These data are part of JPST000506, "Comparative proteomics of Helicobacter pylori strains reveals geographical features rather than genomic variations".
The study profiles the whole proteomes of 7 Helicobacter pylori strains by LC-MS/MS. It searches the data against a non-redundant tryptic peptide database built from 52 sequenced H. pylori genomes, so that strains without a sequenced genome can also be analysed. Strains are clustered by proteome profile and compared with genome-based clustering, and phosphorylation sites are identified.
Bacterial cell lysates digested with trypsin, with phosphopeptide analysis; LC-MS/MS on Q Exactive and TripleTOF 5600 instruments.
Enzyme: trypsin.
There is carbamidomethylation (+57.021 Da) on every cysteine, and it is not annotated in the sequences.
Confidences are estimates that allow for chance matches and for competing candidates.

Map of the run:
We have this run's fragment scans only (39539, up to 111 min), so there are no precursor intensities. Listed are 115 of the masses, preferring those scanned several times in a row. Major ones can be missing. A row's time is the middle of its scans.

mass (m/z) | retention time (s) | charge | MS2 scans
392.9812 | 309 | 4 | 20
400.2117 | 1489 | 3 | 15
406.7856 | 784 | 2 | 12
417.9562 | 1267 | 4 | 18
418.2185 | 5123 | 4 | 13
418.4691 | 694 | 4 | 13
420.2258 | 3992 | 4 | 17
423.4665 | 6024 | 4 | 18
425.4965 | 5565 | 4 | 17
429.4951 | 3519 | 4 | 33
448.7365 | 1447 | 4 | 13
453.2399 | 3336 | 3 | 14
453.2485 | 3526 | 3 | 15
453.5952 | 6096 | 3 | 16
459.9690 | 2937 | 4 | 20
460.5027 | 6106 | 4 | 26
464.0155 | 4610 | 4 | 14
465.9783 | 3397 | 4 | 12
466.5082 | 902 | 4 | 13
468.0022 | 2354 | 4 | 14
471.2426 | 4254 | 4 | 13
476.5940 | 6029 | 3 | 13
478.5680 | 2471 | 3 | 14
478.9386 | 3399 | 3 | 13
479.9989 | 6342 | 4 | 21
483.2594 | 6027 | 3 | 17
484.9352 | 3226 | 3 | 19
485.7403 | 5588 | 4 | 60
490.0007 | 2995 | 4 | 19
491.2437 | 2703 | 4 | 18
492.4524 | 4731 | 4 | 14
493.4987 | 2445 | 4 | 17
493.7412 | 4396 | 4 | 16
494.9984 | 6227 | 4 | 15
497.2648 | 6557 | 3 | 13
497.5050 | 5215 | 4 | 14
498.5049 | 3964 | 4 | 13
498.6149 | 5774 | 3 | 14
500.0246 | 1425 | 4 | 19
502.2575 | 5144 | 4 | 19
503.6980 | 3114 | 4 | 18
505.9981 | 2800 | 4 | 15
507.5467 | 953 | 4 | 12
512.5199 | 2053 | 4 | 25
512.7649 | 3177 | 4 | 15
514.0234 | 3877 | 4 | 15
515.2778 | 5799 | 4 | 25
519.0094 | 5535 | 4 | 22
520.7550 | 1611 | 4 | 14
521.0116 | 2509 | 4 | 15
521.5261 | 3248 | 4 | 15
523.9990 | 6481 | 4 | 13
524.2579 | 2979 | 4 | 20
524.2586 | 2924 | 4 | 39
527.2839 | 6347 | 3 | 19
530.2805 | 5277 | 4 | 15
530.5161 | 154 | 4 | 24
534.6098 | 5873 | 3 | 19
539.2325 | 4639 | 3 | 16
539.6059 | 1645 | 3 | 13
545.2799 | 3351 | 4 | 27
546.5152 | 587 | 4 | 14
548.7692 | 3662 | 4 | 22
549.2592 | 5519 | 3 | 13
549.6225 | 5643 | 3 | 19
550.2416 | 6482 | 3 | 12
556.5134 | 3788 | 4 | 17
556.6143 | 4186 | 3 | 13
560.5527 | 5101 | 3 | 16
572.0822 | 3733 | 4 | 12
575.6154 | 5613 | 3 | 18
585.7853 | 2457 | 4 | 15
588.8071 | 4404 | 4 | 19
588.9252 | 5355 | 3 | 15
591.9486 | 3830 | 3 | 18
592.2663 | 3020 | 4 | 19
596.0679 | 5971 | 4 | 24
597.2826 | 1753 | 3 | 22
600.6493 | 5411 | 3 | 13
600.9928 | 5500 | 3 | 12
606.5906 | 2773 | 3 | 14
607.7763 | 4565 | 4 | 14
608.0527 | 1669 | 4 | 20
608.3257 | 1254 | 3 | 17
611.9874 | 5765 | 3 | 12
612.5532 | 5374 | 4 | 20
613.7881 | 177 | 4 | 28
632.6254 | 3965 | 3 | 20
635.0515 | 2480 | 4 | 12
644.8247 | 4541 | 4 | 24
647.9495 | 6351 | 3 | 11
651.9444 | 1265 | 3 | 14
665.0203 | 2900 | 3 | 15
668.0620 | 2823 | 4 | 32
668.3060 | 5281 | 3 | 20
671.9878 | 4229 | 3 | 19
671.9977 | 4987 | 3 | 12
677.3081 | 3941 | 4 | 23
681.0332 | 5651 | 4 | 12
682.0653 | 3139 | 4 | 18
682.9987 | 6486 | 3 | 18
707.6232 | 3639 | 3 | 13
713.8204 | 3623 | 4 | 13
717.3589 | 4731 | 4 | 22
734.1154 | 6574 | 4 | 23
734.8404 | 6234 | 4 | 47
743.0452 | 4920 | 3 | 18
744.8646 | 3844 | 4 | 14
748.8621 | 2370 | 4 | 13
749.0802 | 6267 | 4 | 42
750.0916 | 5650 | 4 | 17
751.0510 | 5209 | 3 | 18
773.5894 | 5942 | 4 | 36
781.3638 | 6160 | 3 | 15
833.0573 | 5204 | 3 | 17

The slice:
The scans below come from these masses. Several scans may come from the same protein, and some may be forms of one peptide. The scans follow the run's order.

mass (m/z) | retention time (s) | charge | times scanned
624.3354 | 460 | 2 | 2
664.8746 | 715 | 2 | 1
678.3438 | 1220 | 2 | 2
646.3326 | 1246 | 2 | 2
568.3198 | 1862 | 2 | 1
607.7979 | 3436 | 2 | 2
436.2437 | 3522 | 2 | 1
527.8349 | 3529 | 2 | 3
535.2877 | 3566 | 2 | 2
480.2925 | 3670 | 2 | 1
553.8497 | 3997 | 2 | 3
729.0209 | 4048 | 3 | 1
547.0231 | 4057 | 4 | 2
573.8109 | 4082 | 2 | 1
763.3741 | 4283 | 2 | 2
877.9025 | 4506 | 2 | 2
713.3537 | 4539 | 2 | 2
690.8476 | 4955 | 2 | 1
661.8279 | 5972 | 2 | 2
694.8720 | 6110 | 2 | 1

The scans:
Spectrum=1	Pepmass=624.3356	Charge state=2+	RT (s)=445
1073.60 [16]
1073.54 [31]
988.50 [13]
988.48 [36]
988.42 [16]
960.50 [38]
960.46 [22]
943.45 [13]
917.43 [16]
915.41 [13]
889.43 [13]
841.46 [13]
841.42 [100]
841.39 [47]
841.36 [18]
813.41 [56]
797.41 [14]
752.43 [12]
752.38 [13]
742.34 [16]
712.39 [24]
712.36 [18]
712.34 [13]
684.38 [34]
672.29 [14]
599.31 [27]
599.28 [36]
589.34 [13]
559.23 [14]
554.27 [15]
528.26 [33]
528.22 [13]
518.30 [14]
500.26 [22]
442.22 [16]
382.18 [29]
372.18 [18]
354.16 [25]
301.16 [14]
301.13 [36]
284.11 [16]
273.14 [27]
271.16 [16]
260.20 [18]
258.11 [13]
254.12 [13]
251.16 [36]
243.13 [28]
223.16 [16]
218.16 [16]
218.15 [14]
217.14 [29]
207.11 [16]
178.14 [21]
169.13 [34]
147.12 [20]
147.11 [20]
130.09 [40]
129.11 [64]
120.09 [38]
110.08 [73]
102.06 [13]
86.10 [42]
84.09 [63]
Plausible peptides:
- NRQEALEFLK	confident
From: Nucleoside triphosphate pyrophosphatase (maf, A0AAE7TRA8)
Fragment annotation: 841.42 [b7] | 813.41 [a7] | 130.09 [y1-NH3] | 960.50 [y8-NH3] | 599.28 [b5] | 988.48 [b8] | 684.38 [a6] | 528.26 [b4] | 382.18 [b3-NH3] | 500.26 [a4] | 147.11 [y1] | 260.20 [y2] | 712.36 [b6] | 271.16 [b2] | 518.30 [y4-H2O] | 102.06 [immonium E] | 254.12 [b2-NH3]

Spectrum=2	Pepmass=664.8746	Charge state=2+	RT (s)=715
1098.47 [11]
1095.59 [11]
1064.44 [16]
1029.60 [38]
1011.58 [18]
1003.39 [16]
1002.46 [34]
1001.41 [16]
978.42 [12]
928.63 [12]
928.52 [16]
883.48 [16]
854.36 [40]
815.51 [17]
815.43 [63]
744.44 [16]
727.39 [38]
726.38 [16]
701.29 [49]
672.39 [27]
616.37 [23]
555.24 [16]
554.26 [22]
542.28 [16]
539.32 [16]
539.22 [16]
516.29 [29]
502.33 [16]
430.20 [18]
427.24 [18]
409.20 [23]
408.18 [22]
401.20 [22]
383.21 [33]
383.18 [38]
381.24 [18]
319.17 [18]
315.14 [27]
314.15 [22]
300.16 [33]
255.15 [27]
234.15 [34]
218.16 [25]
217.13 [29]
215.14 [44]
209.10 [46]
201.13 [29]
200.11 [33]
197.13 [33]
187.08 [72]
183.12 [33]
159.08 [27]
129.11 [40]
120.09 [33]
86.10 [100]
Plausible peptides:
- DALTLAQNLNKK	confident
From: a variant or close relative of Tetratricopeptide repeat protein (F7218_03780, A0A7K1NZZ4)
Fragment annotation: 187.08 [b2] | 383.18 [b4-H2O] | 727.39 [y6-NH3] | 1029.60 [y9] | 300.16 [b3] | 159.08 [a2] | 616.37 [y5] | 401.20 [b4] | 314.15 [AQN internal] | 427.24 [LAQN internal] | 1011.58 [y9-H2O] | 815.51 [y7] | 744.44 [y6] | 502.33 [y4]

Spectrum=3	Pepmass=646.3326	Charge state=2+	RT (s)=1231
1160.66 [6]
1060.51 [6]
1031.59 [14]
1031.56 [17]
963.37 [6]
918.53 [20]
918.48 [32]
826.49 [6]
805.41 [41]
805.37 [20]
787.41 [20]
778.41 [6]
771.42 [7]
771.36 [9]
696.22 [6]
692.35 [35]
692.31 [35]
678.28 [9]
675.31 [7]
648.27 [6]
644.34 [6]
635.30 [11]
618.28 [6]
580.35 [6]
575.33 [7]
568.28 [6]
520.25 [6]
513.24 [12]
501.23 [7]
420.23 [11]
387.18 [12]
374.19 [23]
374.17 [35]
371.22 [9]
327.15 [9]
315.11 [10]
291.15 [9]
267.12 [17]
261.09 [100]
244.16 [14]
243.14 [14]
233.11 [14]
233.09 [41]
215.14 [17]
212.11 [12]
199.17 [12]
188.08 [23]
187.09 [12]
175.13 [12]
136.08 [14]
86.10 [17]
Plausible peptides:
- MELILGSQSSAR	confident
From: Nucleoside triphosphate pyrophosphatase (maf, A0AAE7TRA8)
Fragment annotation: 261.09 [b2] | 805.41 [y8] | 233.09 [a2] | 374.17 [b3] | 692.35 [y7] | 918.48 [y9] | 787.41 [y8-H2O] | 215.14 [EL-CO internal] | 243.14 [EL internal] | 1031.59 [y10] | 175.13 [y1] | 420.23 [y4] | 635.30 [y6] | 675.31 [y7-NH3] | 618.28 [y6-NH3] | 1160.66 [y11]

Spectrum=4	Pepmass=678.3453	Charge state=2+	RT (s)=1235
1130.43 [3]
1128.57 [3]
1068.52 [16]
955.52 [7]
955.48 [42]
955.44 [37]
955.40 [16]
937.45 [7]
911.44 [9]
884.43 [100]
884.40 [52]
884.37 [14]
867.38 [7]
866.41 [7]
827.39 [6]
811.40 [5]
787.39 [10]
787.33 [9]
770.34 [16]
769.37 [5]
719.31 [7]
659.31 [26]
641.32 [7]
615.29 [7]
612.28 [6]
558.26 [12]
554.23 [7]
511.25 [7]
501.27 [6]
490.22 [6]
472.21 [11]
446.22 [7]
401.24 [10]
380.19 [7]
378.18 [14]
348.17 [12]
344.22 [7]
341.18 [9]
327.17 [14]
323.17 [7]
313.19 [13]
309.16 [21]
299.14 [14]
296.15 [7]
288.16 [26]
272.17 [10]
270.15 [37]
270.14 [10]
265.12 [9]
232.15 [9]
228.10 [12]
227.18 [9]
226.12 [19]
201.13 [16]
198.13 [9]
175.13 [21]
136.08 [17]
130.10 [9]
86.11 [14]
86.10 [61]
Plausible peptides:
- SSLIAPQTYYGR	confident
From: Uncharacterized protein (C2842_07050, A0AAN1JZ44)
Fragment annotation: 884.43 [y7] | 955.48 [y8] | 270.15 [b3-H2O] | 288.16 [b3] | 659.31 [y5] | 175.13 [y1] | 136.08 [immonium Y] | 770.34 [y6-NH3] | 1068.52 [y9] | 327.17 [PQT internal] | 378.18 [y3-NH3] | 558.26 [y4] | 401.24 [b4] | 787.39 [y6] | 232.15 [y2] | 866.41 [y7-H2O] | 641.32 [y5-H2O] | 867.38 [y7-NH3] | 937.45 [y8-H2O] | 769.37 [y6-H2O]

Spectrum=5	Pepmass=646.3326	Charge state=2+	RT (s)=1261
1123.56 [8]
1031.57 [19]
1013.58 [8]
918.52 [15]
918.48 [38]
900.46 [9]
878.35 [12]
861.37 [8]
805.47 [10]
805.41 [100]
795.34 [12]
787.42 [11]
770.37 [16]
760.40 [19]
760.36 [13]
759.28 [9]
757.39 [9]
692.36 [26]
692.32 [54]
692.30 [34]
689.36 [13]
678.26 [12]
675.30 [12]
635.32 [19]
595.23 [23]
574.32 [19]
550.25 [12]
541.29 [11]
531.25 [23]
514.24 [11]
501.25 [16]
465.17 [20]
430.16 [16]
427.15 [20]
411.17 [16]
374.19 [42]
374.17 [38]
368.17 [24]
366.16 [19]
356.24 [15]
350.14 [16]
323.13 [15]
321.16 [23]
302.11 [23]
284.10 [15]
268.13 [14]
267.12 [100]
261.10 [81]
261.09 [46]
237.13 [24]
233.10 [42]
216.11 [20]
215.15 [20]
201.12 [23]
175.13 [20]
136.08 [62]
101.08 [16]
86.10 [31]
The same precursor as scan 3. Recurring here: scan 3's b2, b3, y8 and y10.
Plausible peptides:
- MELILGSQSSAR	probable
From: Nucleoside triphosphate pyrophosphatase (maf, A0AAE7TRA8)
Fragment annotation: 805.41 [y8] | 692.32 [y7] | 261.09 [b2] | 374.17 [b3] | 531.25 [y5-NH3] | 1031.57 [y10] | 675.30 [y7-NH3] | 1013.58 [y10-H2O]

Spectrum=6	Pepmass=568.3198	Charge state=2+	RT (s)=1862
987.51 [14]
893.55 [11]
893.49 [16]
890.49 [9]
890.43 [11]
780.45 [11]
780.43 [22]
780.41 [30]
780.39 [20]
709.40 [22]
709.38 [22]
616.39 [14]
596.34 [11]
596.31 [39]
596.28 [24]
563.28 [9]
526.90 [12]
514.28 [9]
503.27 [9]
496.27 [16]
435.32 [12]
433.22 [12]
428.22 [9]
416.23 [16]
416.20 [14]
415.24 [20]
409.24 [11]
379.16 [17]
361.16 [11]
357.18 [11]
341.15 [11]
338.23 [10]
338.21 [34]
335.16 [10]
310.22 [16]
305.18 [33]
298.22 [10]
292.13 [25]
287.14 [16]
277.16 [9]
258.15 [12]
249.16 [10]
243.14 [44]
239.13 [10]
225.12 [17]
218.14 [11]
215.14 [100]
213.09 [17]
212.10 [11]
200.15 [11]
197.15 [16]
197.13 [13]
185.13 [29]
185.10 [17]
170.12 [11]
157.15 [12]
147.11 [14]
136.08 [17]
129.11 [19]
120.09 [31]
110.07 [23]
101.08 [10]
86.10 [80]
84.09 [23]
Plausible peptides:
- ELIALYQSAK	confident
From: a variant or close relative of ATP-dependent metallopeptidase FtsH/Yme1/Tma family protein (F7218_00915, A0A7K1NZ14)
Fragment annotation: 215.14 [a2] | 243.14 [b2] | 596.31 [y5] | 338.21 [b3-H2O] | 305.18 [y3] | 709.38 [y6] | 780.43 [y7] | 415.24 [y4-H2O] | 225.12 [b2-H2O] | 379.16 [YQS internal] | 287.14 [QSA internal] | 893.49 [y8] | 416.20 [y4-NH3] | 147.11 [y1] | 218.14 [y2] | 409.24 [b4-H2O] | 298.22 [LIA internal]

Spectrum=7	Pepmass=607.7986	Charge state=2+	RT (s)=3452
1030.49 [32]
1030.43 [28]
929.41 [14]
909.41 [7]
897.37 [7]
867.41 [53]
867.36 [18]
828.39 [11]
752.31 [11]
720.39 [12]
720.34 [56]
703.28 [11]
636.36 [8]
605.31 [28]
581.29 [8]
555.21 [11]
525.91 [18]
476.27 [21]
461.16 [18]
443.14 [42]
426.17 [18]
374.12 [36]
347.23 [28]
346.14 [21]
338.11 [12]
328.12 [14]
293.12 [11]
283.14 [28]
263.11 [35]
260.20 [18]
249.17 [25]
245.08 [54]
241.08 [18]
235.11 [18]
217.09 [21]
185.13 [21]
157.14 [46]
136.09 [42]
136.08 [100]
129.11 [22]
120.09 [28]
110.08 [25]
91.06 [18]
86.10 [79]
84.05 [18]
Plausible peptides:
- ALYFDEESLK	confident
From: Nucleoside triphosphate pyrophosphatase (maf, A0AAE7TRA8) (or a close relative)
Fragment annotation: 136.08 [immonium Y] | 720.34 [y6] | 867.41 [y7] | 157.14 [a2] | 374.12 [DEE internal] | 1030.49 [y8] | 605.31 [y5] | 347.23 [y3] | 185.13 [b2] | 476.27 [y4] | 260.20 [y2] | 426.17 [YFD internal] | 555.21 [YFDE internal]

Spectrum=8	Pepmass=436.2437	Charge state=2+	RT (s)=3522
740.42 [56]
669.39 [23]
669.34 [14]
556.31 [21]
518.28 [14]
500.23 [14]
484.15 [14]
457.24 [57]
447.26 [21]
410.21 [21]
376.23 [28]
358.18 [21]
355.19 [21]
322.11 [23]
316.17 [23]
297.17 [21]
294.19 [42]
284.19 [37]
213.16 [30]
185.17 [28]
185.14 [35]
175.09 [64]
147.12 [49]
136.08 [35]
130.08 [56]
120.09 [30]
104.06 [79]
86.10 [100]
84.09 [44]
Plausible peptides:
- MALVYFK	confident
From: Tetratricopeptide repeat protein (F7218_03780, A0A7K1NZZ4)
Fragment annotation: 175.09 [a2] | 457.24 [y3] | 130.08 [y1-NH3] | 740.42 [y6] | 284.19 [ALV internal] | 136.08 [immonium Y] | 669.39 [y5] | 316.17 [b3] | 410.21 [VYF internal] | 556.31 [y4] | 447.26 [ALVY internal]

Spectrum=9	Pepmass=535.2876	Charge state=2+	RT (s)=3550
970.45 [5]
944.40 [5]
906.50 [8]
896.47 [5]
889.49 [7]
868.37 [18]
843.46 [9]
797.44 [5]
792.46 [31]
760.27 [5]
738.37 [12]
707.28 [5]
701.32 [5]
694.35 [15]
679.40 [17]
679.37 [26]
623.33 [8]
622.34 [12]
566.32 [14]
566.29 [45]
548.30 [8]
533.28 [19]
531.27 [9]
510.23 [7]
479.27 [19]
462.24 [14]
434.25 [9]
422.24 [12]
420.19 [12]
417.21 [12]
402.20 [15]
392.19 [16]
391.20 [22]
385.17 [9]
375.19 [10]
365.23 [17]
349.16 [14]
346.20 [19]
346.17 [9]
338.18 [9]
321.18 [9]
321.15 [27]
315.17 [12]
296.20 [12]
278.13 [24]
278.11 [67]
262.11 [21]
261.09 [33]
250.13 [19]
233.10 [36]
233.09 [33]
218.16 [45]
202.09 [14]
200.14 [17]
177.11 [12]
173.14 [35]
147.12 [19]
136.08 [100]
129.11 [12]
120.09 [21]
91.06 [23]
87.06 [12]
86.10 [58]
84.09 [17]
Plausible peptides:
- YNLLSGGFAK	confident
From: Ribosomal RNA small subunit methyltransferase H (rsmH, A0ABD7CCL3)
Fragment annotation: 278.11 [b2] | 566.29 [y6] | 218.16 [y2] | 261.09 [b2-NH3] | 792.46 [y8] | 679.37 [y7] | 391.20 [b3] | 250.13 [a2] | 479.27 [y5] | 365.23 [y3] | 200.14 [y2-H2O] | 202.09 [SGG internal] | 462.24 [y5-NH3] | 422.24 [y4] | 315.17 [LSGG internal] | 906.50 [y9] | 548.30 [y6-H2O] | 889.49 [y9-NH3]

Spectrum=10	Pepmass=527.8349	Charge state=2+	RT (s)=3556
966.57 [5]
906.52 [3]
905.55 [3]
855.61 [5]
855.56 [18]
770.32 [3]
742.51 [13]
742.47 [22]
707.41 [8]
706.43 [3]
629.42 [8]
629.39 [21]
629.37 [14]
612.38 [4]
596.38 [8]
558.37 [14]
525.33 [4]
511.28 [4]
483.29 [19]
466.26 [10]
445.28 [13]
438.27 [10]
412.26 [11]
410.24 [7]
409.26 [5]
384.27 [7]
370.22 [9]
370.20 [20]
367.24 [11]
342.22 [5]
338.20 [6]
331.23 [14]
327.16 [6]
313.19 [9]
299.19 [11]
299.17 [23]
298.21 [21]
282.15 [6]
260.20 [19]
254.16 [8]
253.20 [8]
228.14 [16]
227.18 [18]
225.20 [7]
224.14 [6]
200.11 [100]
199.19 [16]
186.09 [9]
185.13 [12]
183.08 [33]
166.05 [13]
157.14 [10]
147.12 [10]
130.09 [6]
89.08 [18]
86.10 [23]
Plausible peptides:
- AQIIALNALK	confident
From: Tetratricopeptide repeat protein (F7218_03780, A0A7K1NZZ4)
Fragment annotation: 200.11 [b2] | 183.08 [b2-NH3] | 299.17 [ALN internal] | 742.47 [y7] | 298.21 [IIA internal] | 629.39 [y6] | 370.20 [ALNA internal] | 260.20 [y2] | 855.56 [y8] | 228.14 [LN internal] | 331.23 [y3] | 558.37 [y5] | 445.28 [y4] | 185.13 [IA internal] | 412.26 [IALN internal] | 147.12 [y1] | 313.19 [b3] | 707.41 [b7-NH3] | 966.57 [y9-NH3] | 612.38 [y6-NH3] | 706.43 [b7-H2O]

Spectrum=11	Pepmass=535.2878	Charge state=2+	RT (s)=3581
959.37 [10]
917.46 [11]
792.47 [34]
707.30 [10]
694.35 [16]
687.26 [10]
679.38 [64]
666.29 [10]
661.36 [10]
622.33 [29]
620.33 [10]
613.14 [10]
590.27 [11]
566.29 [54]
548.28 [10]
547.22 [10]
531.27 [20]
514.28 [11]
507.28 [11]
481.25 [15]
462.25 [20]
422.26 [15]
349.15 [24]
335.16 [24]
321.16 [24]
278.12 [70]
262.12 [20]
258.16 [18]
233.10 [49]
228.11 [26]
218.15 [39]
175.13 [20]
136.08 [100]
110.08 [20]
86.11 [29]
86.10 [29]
Same precursor as scan 9. The peaks in common include that scan's b2, y2, y6, y7 and y8.
Plausible peptides:
- YNLLSGGFAK	probable
From: Ribosomal RNA small subunit methyltransferase H (rsmH, A0ABD7CCL3)
Fragment annotation: 136.08 [a1] | 278.12 [b2] | 679.38 [y7] | 566.29 [y6] | 218.15 [y2] | 792.47 [y8] | 349.15 [SGGF internal] | 262.12 [GGF internal] | 462.25 [y5-NH3] | 422.26 [y4] | 548.28 [y6-H2O] | 661.36 [y7-H2O]

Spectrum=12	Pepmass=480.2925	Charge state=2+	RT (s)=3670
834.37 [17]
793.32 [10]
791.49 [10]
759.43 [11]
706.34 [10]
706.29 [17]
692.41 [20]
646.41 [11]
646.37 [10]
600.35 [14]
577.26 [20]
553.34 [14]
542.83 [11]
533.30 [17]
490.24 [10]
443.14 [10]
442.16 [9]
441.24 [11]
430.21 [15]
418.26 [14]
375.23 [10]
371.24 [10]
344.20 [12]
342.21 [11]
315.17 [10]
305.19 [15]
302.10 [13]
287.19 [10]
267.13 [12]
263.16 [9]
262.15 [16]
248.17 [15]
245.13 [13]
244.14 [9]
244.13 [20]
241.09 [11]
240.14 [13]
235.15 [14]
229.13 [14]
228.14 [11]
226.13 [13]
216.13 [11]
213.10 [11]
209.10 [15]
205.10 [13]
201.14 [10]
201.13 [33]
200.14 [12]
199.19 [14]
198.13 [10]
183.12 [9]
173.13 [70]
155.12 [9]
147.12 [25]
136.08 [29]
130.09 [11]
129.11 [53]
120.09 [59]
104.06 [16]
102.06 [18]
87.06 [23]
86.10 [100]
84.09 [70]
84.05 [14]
Plausible peptides:
- SLLIDIGTK	confident
From: Tetratricopeptide repeat protein (F7218_03780, A0A7K1NZZ4)
Fragment annotation: 173.13 [a2] | 201.13 [b2] | 533.30 [y5] | 305.19 [y3] | 248.17 [y2] | 418.26 [y4] | 130.09 [y1-NH3] | 759.43 [y7] | 371.24 [y7-H2O²⁺] | 315.17 [y6-NH3²⁺] | 646.37 [y6] | 183.12 [b2-H2O]

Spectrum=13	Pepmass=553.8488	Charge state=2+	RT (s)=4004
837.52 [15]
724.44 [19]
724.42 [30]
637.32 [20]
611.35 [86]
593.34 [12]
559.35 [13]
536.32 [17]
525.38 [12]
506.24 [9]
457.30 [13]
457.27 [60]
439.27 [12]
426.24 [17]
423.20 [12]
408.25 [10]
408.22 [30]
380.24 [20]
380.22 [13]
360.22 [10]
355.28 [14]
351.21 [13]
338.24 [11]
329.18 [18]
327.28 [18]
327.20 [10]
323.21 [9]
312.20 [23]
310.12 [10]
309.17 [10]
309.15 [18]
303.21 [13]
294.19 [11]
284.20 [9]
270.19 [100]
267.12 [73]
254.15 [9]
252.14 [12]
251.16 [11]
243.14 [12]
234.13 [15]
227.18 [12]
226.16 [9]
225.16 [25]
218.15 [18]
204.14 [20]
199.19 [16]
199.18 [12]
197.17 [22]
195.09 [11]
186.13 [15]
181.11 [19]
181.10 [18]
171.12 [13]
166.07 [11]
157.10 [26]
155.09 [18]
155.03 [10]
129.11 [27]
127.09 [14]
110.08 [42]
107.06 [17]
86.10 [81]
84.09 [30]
Plausible peptides:
- GVLLIGPPGVGK	confident
From: ATP-dependent metallopeptidase FtsH/Yme1/Tma family protein (F7218_00915, A0A7K1NZ14)
Fragment annotation: 270.19 [b3] | 611.35 [y7] | 457.27 [y5] | 408.22 [PPGVG internal] | 129.11 [a2] | 157.10 [b2] | 204.14 [y2] | 724.44 [y8] | 309.15 [GPPG internal] | 186.13 [y2-H2O] | 837.52 [y9] | 303.21 [y3] | 252.14 [GPP internal] | 360.22 [y4] | 284.20 [LIG internal] | 254.15 [PGV internal]

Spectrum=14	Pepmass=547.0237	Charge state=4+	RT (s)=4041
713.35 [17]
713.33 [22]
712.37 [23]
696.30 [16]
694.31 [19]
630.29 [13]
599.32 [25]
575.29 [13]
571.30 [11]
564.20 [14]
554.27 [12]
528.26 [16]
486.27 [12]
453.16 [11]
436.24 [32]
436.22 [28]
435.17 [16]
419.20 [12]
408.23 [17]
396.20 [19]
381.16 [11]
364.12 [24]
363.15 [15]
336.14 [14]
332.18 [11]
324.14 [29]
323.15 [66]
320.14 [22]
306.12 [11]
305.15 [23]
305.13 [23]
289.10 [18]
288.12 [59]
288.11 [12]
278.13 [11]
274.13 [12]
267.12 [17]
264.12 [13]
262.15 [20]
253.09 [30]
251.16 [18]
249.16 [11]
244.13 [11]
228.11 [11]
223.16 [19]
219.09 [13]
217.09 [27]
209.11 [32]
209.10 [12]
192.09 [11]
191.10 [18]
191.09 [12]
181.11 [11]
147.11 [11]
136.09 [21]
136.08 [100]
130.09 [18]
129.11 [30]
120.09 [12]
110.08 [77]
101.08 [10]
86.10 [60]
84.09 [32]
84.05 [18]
Plausible peptides:
- NAHLYNLQYLQDHAELDK	probable
From: Tetratricopeptide repeat protein (F7218_03780, A0A7K1NZZ4)
Fragment annotation: 323.15 [b3] | 324.14 [DHA internal] | 436.22 [b4] | 599.32 [b5] | 712.37 [y6] | 305.13 [b3-H2O] | 713.33 [b6] | 262.15 [y2] | 408.23 [a4] | 696.30 [b6-NH3] | 528.26 [HLYN internal] | 575.29 [y5] | 419.20 [b4-NH3] | 486.27 [y4-H2O] | 306.12 [b3-NH3] | 147.11 [y1] | 571.30 [a5] | 244.13 [y2-H2O]

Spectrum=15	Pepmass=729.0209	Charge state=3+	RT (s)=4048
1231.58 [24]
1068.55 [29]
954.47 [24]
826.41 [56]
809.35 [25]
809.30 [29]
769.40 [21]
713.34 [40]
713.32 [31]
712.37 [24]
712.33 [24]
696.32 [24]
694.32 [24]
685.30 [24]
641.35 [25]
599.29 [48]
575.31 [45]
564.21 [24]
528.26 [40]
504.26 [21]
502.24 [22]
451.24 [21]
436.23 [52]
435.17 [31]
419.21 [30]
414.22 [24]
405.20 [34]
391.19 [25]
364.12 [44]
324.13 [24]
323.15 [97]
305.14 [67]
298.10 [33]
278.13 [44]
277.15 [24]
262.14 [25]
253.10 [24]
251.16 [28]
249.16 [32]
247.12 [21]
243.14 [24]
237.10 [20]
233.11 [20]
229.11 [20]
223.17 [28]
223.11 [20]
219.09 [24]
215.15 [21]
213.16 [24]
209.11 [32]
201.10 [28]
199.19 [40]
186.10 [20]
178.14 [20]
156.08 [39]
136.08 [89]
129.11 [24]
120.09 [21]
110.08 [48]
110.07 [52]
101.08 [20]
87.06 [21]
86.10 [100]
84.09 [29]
Same neutral mass as scan 14, at another charge and at about the same time. The peaks in common include scan 14's b3, b4, b6, y2 and y6.
Plausible peptides:
- NAHLYNLQYLQDHAELDK	confident
From: Tetratricopeptide repeat protein (F7218_03780, A0A7K1NZZ4)
Fragment annotation: 323.15 [b3] | 305.14 [b3-H2O] | 826.41 [b7] | 110.07 [immonium H] | 436.23 [b4] | 599.29 [b5] | 575.31 [y5] | 528.26 [HLYN internal] | 713.34 [b6] | 405.20 [b7-NH3²⁺] | 419.21 [b4-NH3] | 1068.55 [y9] | 391.19 [LYN internal] | 262.14 [y2] | 324.13 [DHA internal] | 954.47 [b8] | 696.32 [b6-NH3] | 712.37 [y6] | 1231.58 [y10] | 504.26 [y4]

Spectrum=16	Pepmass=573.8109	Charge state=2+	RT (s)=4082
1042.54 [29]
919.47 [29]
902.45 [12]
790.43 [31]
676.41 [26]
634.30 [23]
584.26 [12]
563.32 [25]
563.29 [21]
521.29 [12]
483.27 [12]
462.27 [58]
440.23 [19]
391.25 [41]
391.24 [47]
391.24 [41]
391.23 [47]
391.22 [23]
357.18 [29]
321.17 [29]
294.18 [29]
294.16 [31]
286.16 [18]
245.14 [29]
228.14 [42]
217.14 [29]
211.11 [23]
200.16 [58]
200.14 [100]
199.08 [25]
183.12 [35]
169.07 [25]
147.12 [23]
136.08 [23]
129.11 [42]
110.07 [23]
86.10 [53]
Plausible peptides:
- NLENLTAPFK	confident
From: ATP-dependent metallopeptidase FtsH/Yme1/Tma family protein (F7218_00915, A0A7K1NZ14)
Fragment annotation: 200.14 [a2] | 462.27 [y4] | 228.14 [b2] | 391.24 [y3] | 790.43 [y7] | 294.18 [y2] | 357.18 [b3] | 919.47 [y8] | 676.41 [y6] | 563.32 [y5] | 211.11 [b2-NH3] | 902.45 [y8-NH3]

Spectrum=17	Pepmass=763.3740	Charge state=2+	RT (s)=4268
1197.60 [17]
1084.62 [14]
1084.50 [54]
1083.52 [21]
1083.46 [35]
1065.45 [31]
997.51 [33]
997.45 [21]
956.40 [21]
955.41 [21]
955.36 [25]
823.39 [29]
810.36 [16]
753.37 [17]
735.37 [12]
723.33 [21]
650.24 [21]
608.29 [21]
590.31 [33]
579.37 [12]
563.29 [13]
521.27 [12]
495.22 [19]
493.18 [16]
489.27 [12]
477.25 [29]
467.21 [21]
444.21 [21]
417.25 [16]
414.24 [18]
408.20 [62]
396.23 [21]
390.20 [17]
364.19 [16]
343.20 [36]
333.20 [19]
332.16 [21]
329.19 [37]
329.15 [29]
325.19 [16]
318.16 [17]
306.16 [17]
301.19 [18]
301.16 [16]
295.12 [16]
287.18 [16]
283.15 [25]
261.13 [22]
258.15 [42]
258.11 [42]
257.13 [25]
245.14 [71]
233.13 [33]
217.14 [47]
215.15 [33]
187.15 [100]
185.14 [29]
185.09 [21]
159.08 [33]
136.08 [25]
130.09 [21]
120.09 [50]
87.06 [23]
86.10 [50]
Plausible peptides:
- EQANQEVHSPMKK	possible
- TLNLPYMEEMRK isolated at M+1	unlikely
Different peptides fit this precursor.
From: DEAD/DEAH box helicase family protein (HK440_05700, A0AAE7DVR1), if the peptide is right
Fragment annotation under the best match: 258.11 [b2] | 590.31 [y10-H2O²⁺] | 329.15 [b3] | 1083.52 [y9] | 1197.60 [y10] | 301.16 [a3] | 364.19 [y6²⁺]

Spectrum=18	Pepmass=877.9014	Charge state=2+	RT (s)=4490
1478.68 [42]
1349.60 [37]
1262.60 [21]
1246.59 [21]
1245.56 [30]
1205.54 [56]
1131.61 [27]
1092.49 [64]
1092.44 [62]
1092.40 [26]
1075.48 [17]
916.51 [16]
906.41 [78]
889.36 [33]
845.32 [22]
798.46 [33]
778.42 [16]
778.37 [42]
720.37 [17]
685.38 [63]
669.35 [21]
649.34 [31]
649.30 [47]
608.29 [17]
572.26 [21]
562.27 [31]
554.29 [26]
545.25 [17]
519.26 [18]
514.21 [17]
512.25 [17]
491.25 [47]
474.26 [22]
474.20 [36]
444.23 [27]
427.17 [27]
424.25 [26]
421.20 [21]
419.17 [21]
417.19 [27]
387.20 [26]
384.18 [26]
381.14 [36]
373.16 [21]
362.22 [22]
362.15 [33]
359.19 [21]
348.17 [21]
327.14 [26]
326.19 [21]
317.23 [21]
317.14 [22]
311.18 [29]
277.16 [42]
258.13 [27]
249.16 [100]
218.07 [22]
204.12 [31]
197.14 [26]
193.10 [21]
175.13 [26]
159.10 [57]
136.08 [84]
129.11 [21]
Plausible peptides:
- YLESGLWQESAGCVR	confident
From: Nucleoside triphosphate pyrophosphatase (maf, A0AAE7TRA8)
Fragment annotation: 249.16 [a2] | 136.08 [a1] | 906.41 [y8] | 1092.49 [y9] | 1205.54 [y10] | 491.25 [y4] | 649.30 [y6] | 1478.68 [y13] | 277.16 [b2] | 778.37 [y7] | 1349.60 [y12] | 474.20 [y4-NH3] | 889.36 [y8-NH3] | 562.27 [y5] | 1245.56 [y11-NH3] | 417.19 [y3-NH3] | 444.23 [SGLW internal] | 1262.60 [y11] | 1246.59 [b11-H2O] | 545.25 [y5-NH3] | 1075.48 [y9-NH3]

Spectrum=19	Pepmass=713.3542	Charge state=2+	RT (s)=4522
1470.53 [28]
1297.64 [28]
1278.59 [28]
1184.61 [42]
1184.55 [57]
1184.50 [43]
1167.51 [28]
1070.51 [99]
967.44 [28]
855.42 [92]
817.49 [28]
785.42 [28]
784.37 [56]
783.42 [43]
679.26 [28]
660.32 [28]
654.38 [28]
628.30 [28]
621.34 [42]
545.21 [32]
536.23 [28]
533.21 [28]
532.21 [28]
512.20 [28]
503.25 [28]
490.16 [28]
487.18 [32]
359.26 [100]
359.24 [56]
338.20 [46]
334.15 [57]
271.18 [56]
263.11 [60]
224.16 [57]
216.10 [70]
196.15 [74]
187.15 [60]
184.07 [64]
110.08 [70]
Plausible peptides:
- QINSQAYFDALR	confident
From: Tetratricopeptide repeat protein (F7218_03780, A0A7K1NZZ4)
Fragment annotation: 1070.51 [y9] | 855.42 [y7] | 1184.55 [y10] | 271.18 [y2-NH3] | 359.24 [y3] | 784.37 [y6] | 621.34 [y5] | 1167.51 [y10-NH3] | 1297.64 [y11]

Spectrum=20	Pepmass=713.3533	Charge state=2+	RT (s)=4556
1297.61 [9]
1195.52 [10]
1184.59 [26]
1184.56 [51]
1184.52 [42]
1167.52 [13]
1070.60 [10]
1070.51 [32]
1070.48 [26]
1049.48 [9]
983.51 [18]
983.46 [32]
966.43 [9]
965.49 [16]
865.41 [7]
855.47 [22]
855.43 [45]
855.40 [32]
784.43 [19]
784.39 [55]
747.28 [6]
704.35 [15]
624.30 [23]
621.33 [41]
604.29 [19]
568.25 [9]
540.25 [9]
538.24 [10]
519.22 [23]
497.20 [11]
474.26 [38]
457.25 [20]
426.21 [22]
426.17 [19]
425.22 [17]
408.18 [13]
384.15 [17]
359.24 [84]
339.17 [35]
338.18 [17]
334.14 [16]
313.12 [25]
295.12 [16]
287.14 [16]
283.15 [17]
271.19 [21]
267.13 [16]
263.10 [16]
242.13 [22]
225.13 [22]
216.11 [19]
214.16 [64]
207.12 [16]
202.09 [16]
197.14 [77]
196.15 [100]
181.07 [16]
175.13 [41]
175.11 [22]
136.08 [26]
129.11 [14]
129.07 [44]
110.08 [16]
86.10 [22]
The same precursor as scan 19. Recurring here: that scan's y3, y5, y6, y7, y9 and y10.
Plausible peptides:
- QINSQAYFDALR	confident
From: Tetratricopeptide repeat protein (F7218_03780, A0A7K1NZZ4)
Fragment annotation: 359.24 [y3] | 214.16 [a2] | 784.39 [y6] | 1184.56 [y10] | 855.43 [y7] | 621.33 [y5] | 474.26 [y4] | 339.17 [b3-NH3] | 1070.51 [y9] | 624.30 [b6-H2O] | 225.13 [b2-NH3] | 175.11 [y1] | 426.21 [b4-NH3] | 457.25 [y4-NH3] | 426.17 [YFD internal] | 604.29 [y5-NH3] | 983.51 [y8] | 338.18 [b3-H2O] | 334.14 [FDA internal] | 263.10 [FD internal] | 965.49 [y8-H2O] | 704.35 [prec-H2O²⁺] | 129.11 [immonium R] | 1167.52 [y10-NH3] | 497.20 [AYFD internal] | 966.43 [y8-NH3] | 1049.48 [b9-H2O] | 1297.61 [y11]

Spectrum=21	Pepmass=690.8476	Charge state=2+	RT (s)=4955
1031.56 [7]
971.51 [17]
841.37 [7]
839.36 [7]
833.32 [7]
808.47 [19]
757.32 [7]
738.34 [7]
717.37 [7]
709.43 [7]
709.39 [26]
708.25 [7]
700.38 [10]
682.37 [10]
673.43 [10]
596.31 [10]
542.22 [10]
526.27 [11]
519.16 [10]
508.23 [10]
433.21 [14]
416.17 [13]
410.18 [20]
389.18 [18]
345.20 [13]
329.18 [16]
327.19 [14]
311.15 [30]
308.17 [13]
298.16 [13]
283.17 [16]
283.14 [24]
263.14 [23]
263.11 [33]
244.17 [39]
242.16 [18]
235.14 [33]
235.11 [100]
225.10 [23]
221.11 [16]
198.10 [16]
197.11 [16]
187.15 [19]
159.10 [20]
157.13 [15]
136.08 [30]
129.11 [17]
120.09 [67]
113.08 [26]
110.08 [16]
Plausible peptides:
- DFFYVIQSHPK	confident
From: ATP-dependent metallopeptidase FtsH/Yme1/Tma family protein (F7218_00915, A0A7K1NZ14)
Fragment annotation: 235.11 [a2] | 244.17 [y2] | 263.11 [b2] | 709.39 [y6] | 410.18 [b3] | 808.47 [y7] | 971.51 [y8] | 329.18 [IQS internal] | 596.31 [y5]

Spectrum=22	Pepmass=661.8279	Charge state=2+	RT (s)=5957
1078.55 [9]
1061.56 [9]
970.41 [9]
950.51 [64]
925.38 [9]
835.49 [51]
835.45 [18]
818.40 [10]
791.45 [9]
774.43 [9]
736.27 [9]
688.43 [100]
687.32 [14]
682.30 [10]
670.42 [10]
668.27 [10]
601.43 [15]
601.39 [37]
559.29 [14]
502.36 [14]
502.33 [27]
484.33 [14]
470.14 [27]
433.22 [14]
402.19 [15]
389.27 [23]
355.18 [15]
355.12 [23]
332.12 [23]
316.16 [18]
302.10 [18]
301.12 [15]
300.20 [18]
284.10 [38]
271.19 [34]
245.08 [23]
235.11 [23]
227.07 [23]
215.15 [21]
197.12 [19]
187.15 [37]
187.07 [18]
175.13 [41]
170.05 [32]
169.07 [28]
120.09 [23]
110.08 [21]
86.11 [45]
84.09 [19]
Plausible peptides:
- EGGEDFSVLTLR	confident
From: Tetratricopeptide repeat protein (F7218_03780, A0A7K1NZZ4)
Fragment annotation: 688.43 [y6] | 950.51 [y8] | 835.49 [y7] | 601.39 [y5] | 470.14 [b5-H2O] | 502.33 [y4] | 355.12 [b4-H2O] | 187.07 [b2] | 484.33 [y4-H2O] | 670.42 [y6-H2O] | 1061.56 [y9-H2O]

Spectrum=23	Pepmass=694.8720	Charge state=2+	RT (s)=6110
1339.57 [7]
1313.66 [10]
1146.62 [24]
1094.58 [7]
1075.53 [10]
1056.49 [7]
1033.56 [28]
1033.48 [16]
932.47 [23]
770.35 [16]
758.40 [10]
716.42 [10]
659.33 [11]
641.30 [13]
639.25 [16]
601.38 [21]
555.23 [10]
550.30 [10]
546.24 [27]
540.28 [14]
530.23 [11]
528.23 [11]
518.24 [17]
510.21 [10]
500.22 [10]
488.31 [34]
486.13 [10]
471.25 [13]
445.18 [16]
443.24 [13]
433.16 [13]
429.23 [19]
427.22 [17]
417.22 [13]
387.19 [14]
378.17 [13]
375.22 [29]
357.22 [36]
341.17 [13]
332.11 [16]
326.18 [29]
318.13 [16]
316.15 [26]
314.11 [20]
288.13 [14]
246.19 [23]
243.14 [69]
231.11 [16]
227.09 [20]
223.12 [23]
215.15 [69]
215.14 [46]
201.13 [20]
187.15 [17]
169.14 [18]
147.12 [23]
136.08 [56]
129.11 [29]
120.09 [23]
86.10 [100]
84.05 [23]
Plausible peptides:
- IEITESDILEVK	confident
From: ATP-dependent metallopeptidase FtsH/Yme1/Tma family protein (F7218_00915, A0A7K1NZ14)
Fragment annotation: 243.14 [b2] | 215.14 [a2] | 357.22 [y3-H2O] | 488.31 [y4] | 375.22 [y3] | 1033.56 [y9] | 316.15 [SDI internal] | 1146.62 [y10] | 932.47 [y8] | 601.38 [y5] | 429.23 [SDIL internal] | 332.11 [ESD internal] | 318.13 [TES internal] | 770.35 [b7-H2O] | 471.25 [DILE internal] | 716.42 [y6]

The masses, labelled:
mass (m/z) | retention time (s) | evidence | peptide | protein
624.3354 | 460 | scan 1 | NRQEALEFLK | maf
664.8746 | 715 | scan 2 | DALTLAQNLNKK | a variant or close relative of Tetratricopeptide repeat protein (A0A7K1NZZ4)
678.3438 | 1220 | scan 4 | SSLIAPQTYYGR | Uncharacterized protein (A0AAN1JZ44)
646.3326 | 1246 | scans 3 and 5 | MELILGSQSSAR | maf
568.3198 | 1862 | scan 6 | ELIALYQSAK | a variant or close relative of ATP-dependent metallopeptidase FtsH/Yme1/Tma family protein (A0A7K1NZ14)
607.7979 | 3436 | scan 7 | ALYFDEESLK | maf (or a close relative)
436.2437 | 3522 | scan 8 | MALVYFK | Tetratricopeptide repeat protein (A0A7K1NZZ4)
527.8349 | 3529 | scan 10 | AQIIALNALK | Tetratricopeptide repeat protein (A0A7K1NZZ4)
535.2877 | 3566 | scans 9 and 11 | YNLLSGGFAK | rsmH
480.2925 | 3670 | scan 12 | SLLIDIGTK | Tetratricopeptide repeat protein (A0A7K1NZZ4)
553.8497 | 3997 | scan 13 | GVLLIGPPGVGK | ATP-dependent metallopeptidase FtsH/Yme1/Tma family protein (A0A7K1NZ14)
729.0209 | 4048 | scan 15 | NAHLYNLQYLQDHAELDK | Tetratricopeptide repeat protein (A0A7K1NZZ4)
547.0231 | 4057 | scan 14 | NAHLYNLQYLQDHAELDK | Tetratricopeptide repeat protein (A0A7K1NZZ4)
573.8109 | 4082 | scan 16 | NLENLTAPFK | ATP-dependent metallopeptidase FtsH/Yme1/Tma family protein (A0A7K1NZ14)
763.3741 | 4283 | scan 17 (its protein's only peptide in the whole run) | EQANQEVHSPMKK (uncertain) | DEAD/DEAH box helicase family protein (A0AAE7DVR1), if the peptide is right (rests on one peptide)
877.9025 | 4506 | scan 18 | YLESGLWQESAGCVR | maf
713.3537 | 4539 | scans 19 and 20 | QINSQAYFDALR | Tetratricopeptide repeat protein (A0A7K1NZZ4)
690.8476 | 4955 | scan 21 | DFFYVIQSHPK | ATP-dependent metallopeptidase FtsH/Yme1/Tma family protein (A0A7K1NZ14)
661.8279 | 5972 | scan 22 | EGGEDFSVLTLR | Tetratricopeptide repeat protein (A0A7K1NZZ4)
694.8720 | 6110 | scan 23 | IEITESDILEVK | ATP-dependent metallopeptidase FtsH/Yme1/Tma family protein (A0A7K1NZ14)

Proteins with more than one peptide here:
- Scans 1, 3, 5, 7 and 18: 4 peptides of Nucleoside triphosphate pyrophosphatase (maf, A0AAE7TRA8). These scans cover residues 1-12, 27-36, 84-93 and 136-150 of its 190 residues. 1 of the peptides could also come from a close relative.
- Scans 2, 8, 10, 12, 14, 15, 19, 20 and 22: 7 peptides of Tetratricopeptide repeat protein (F7218_03780, A0A7K1NZZ4) or of its close relatives.
- Scans 6, 13, 16, 21 and 23: 5 peptides of ATP-dependent metallopeptidase FtsH/Yme1/Tma family protein (F7218_00915, A0A7K1NZ14) or of its close relatives.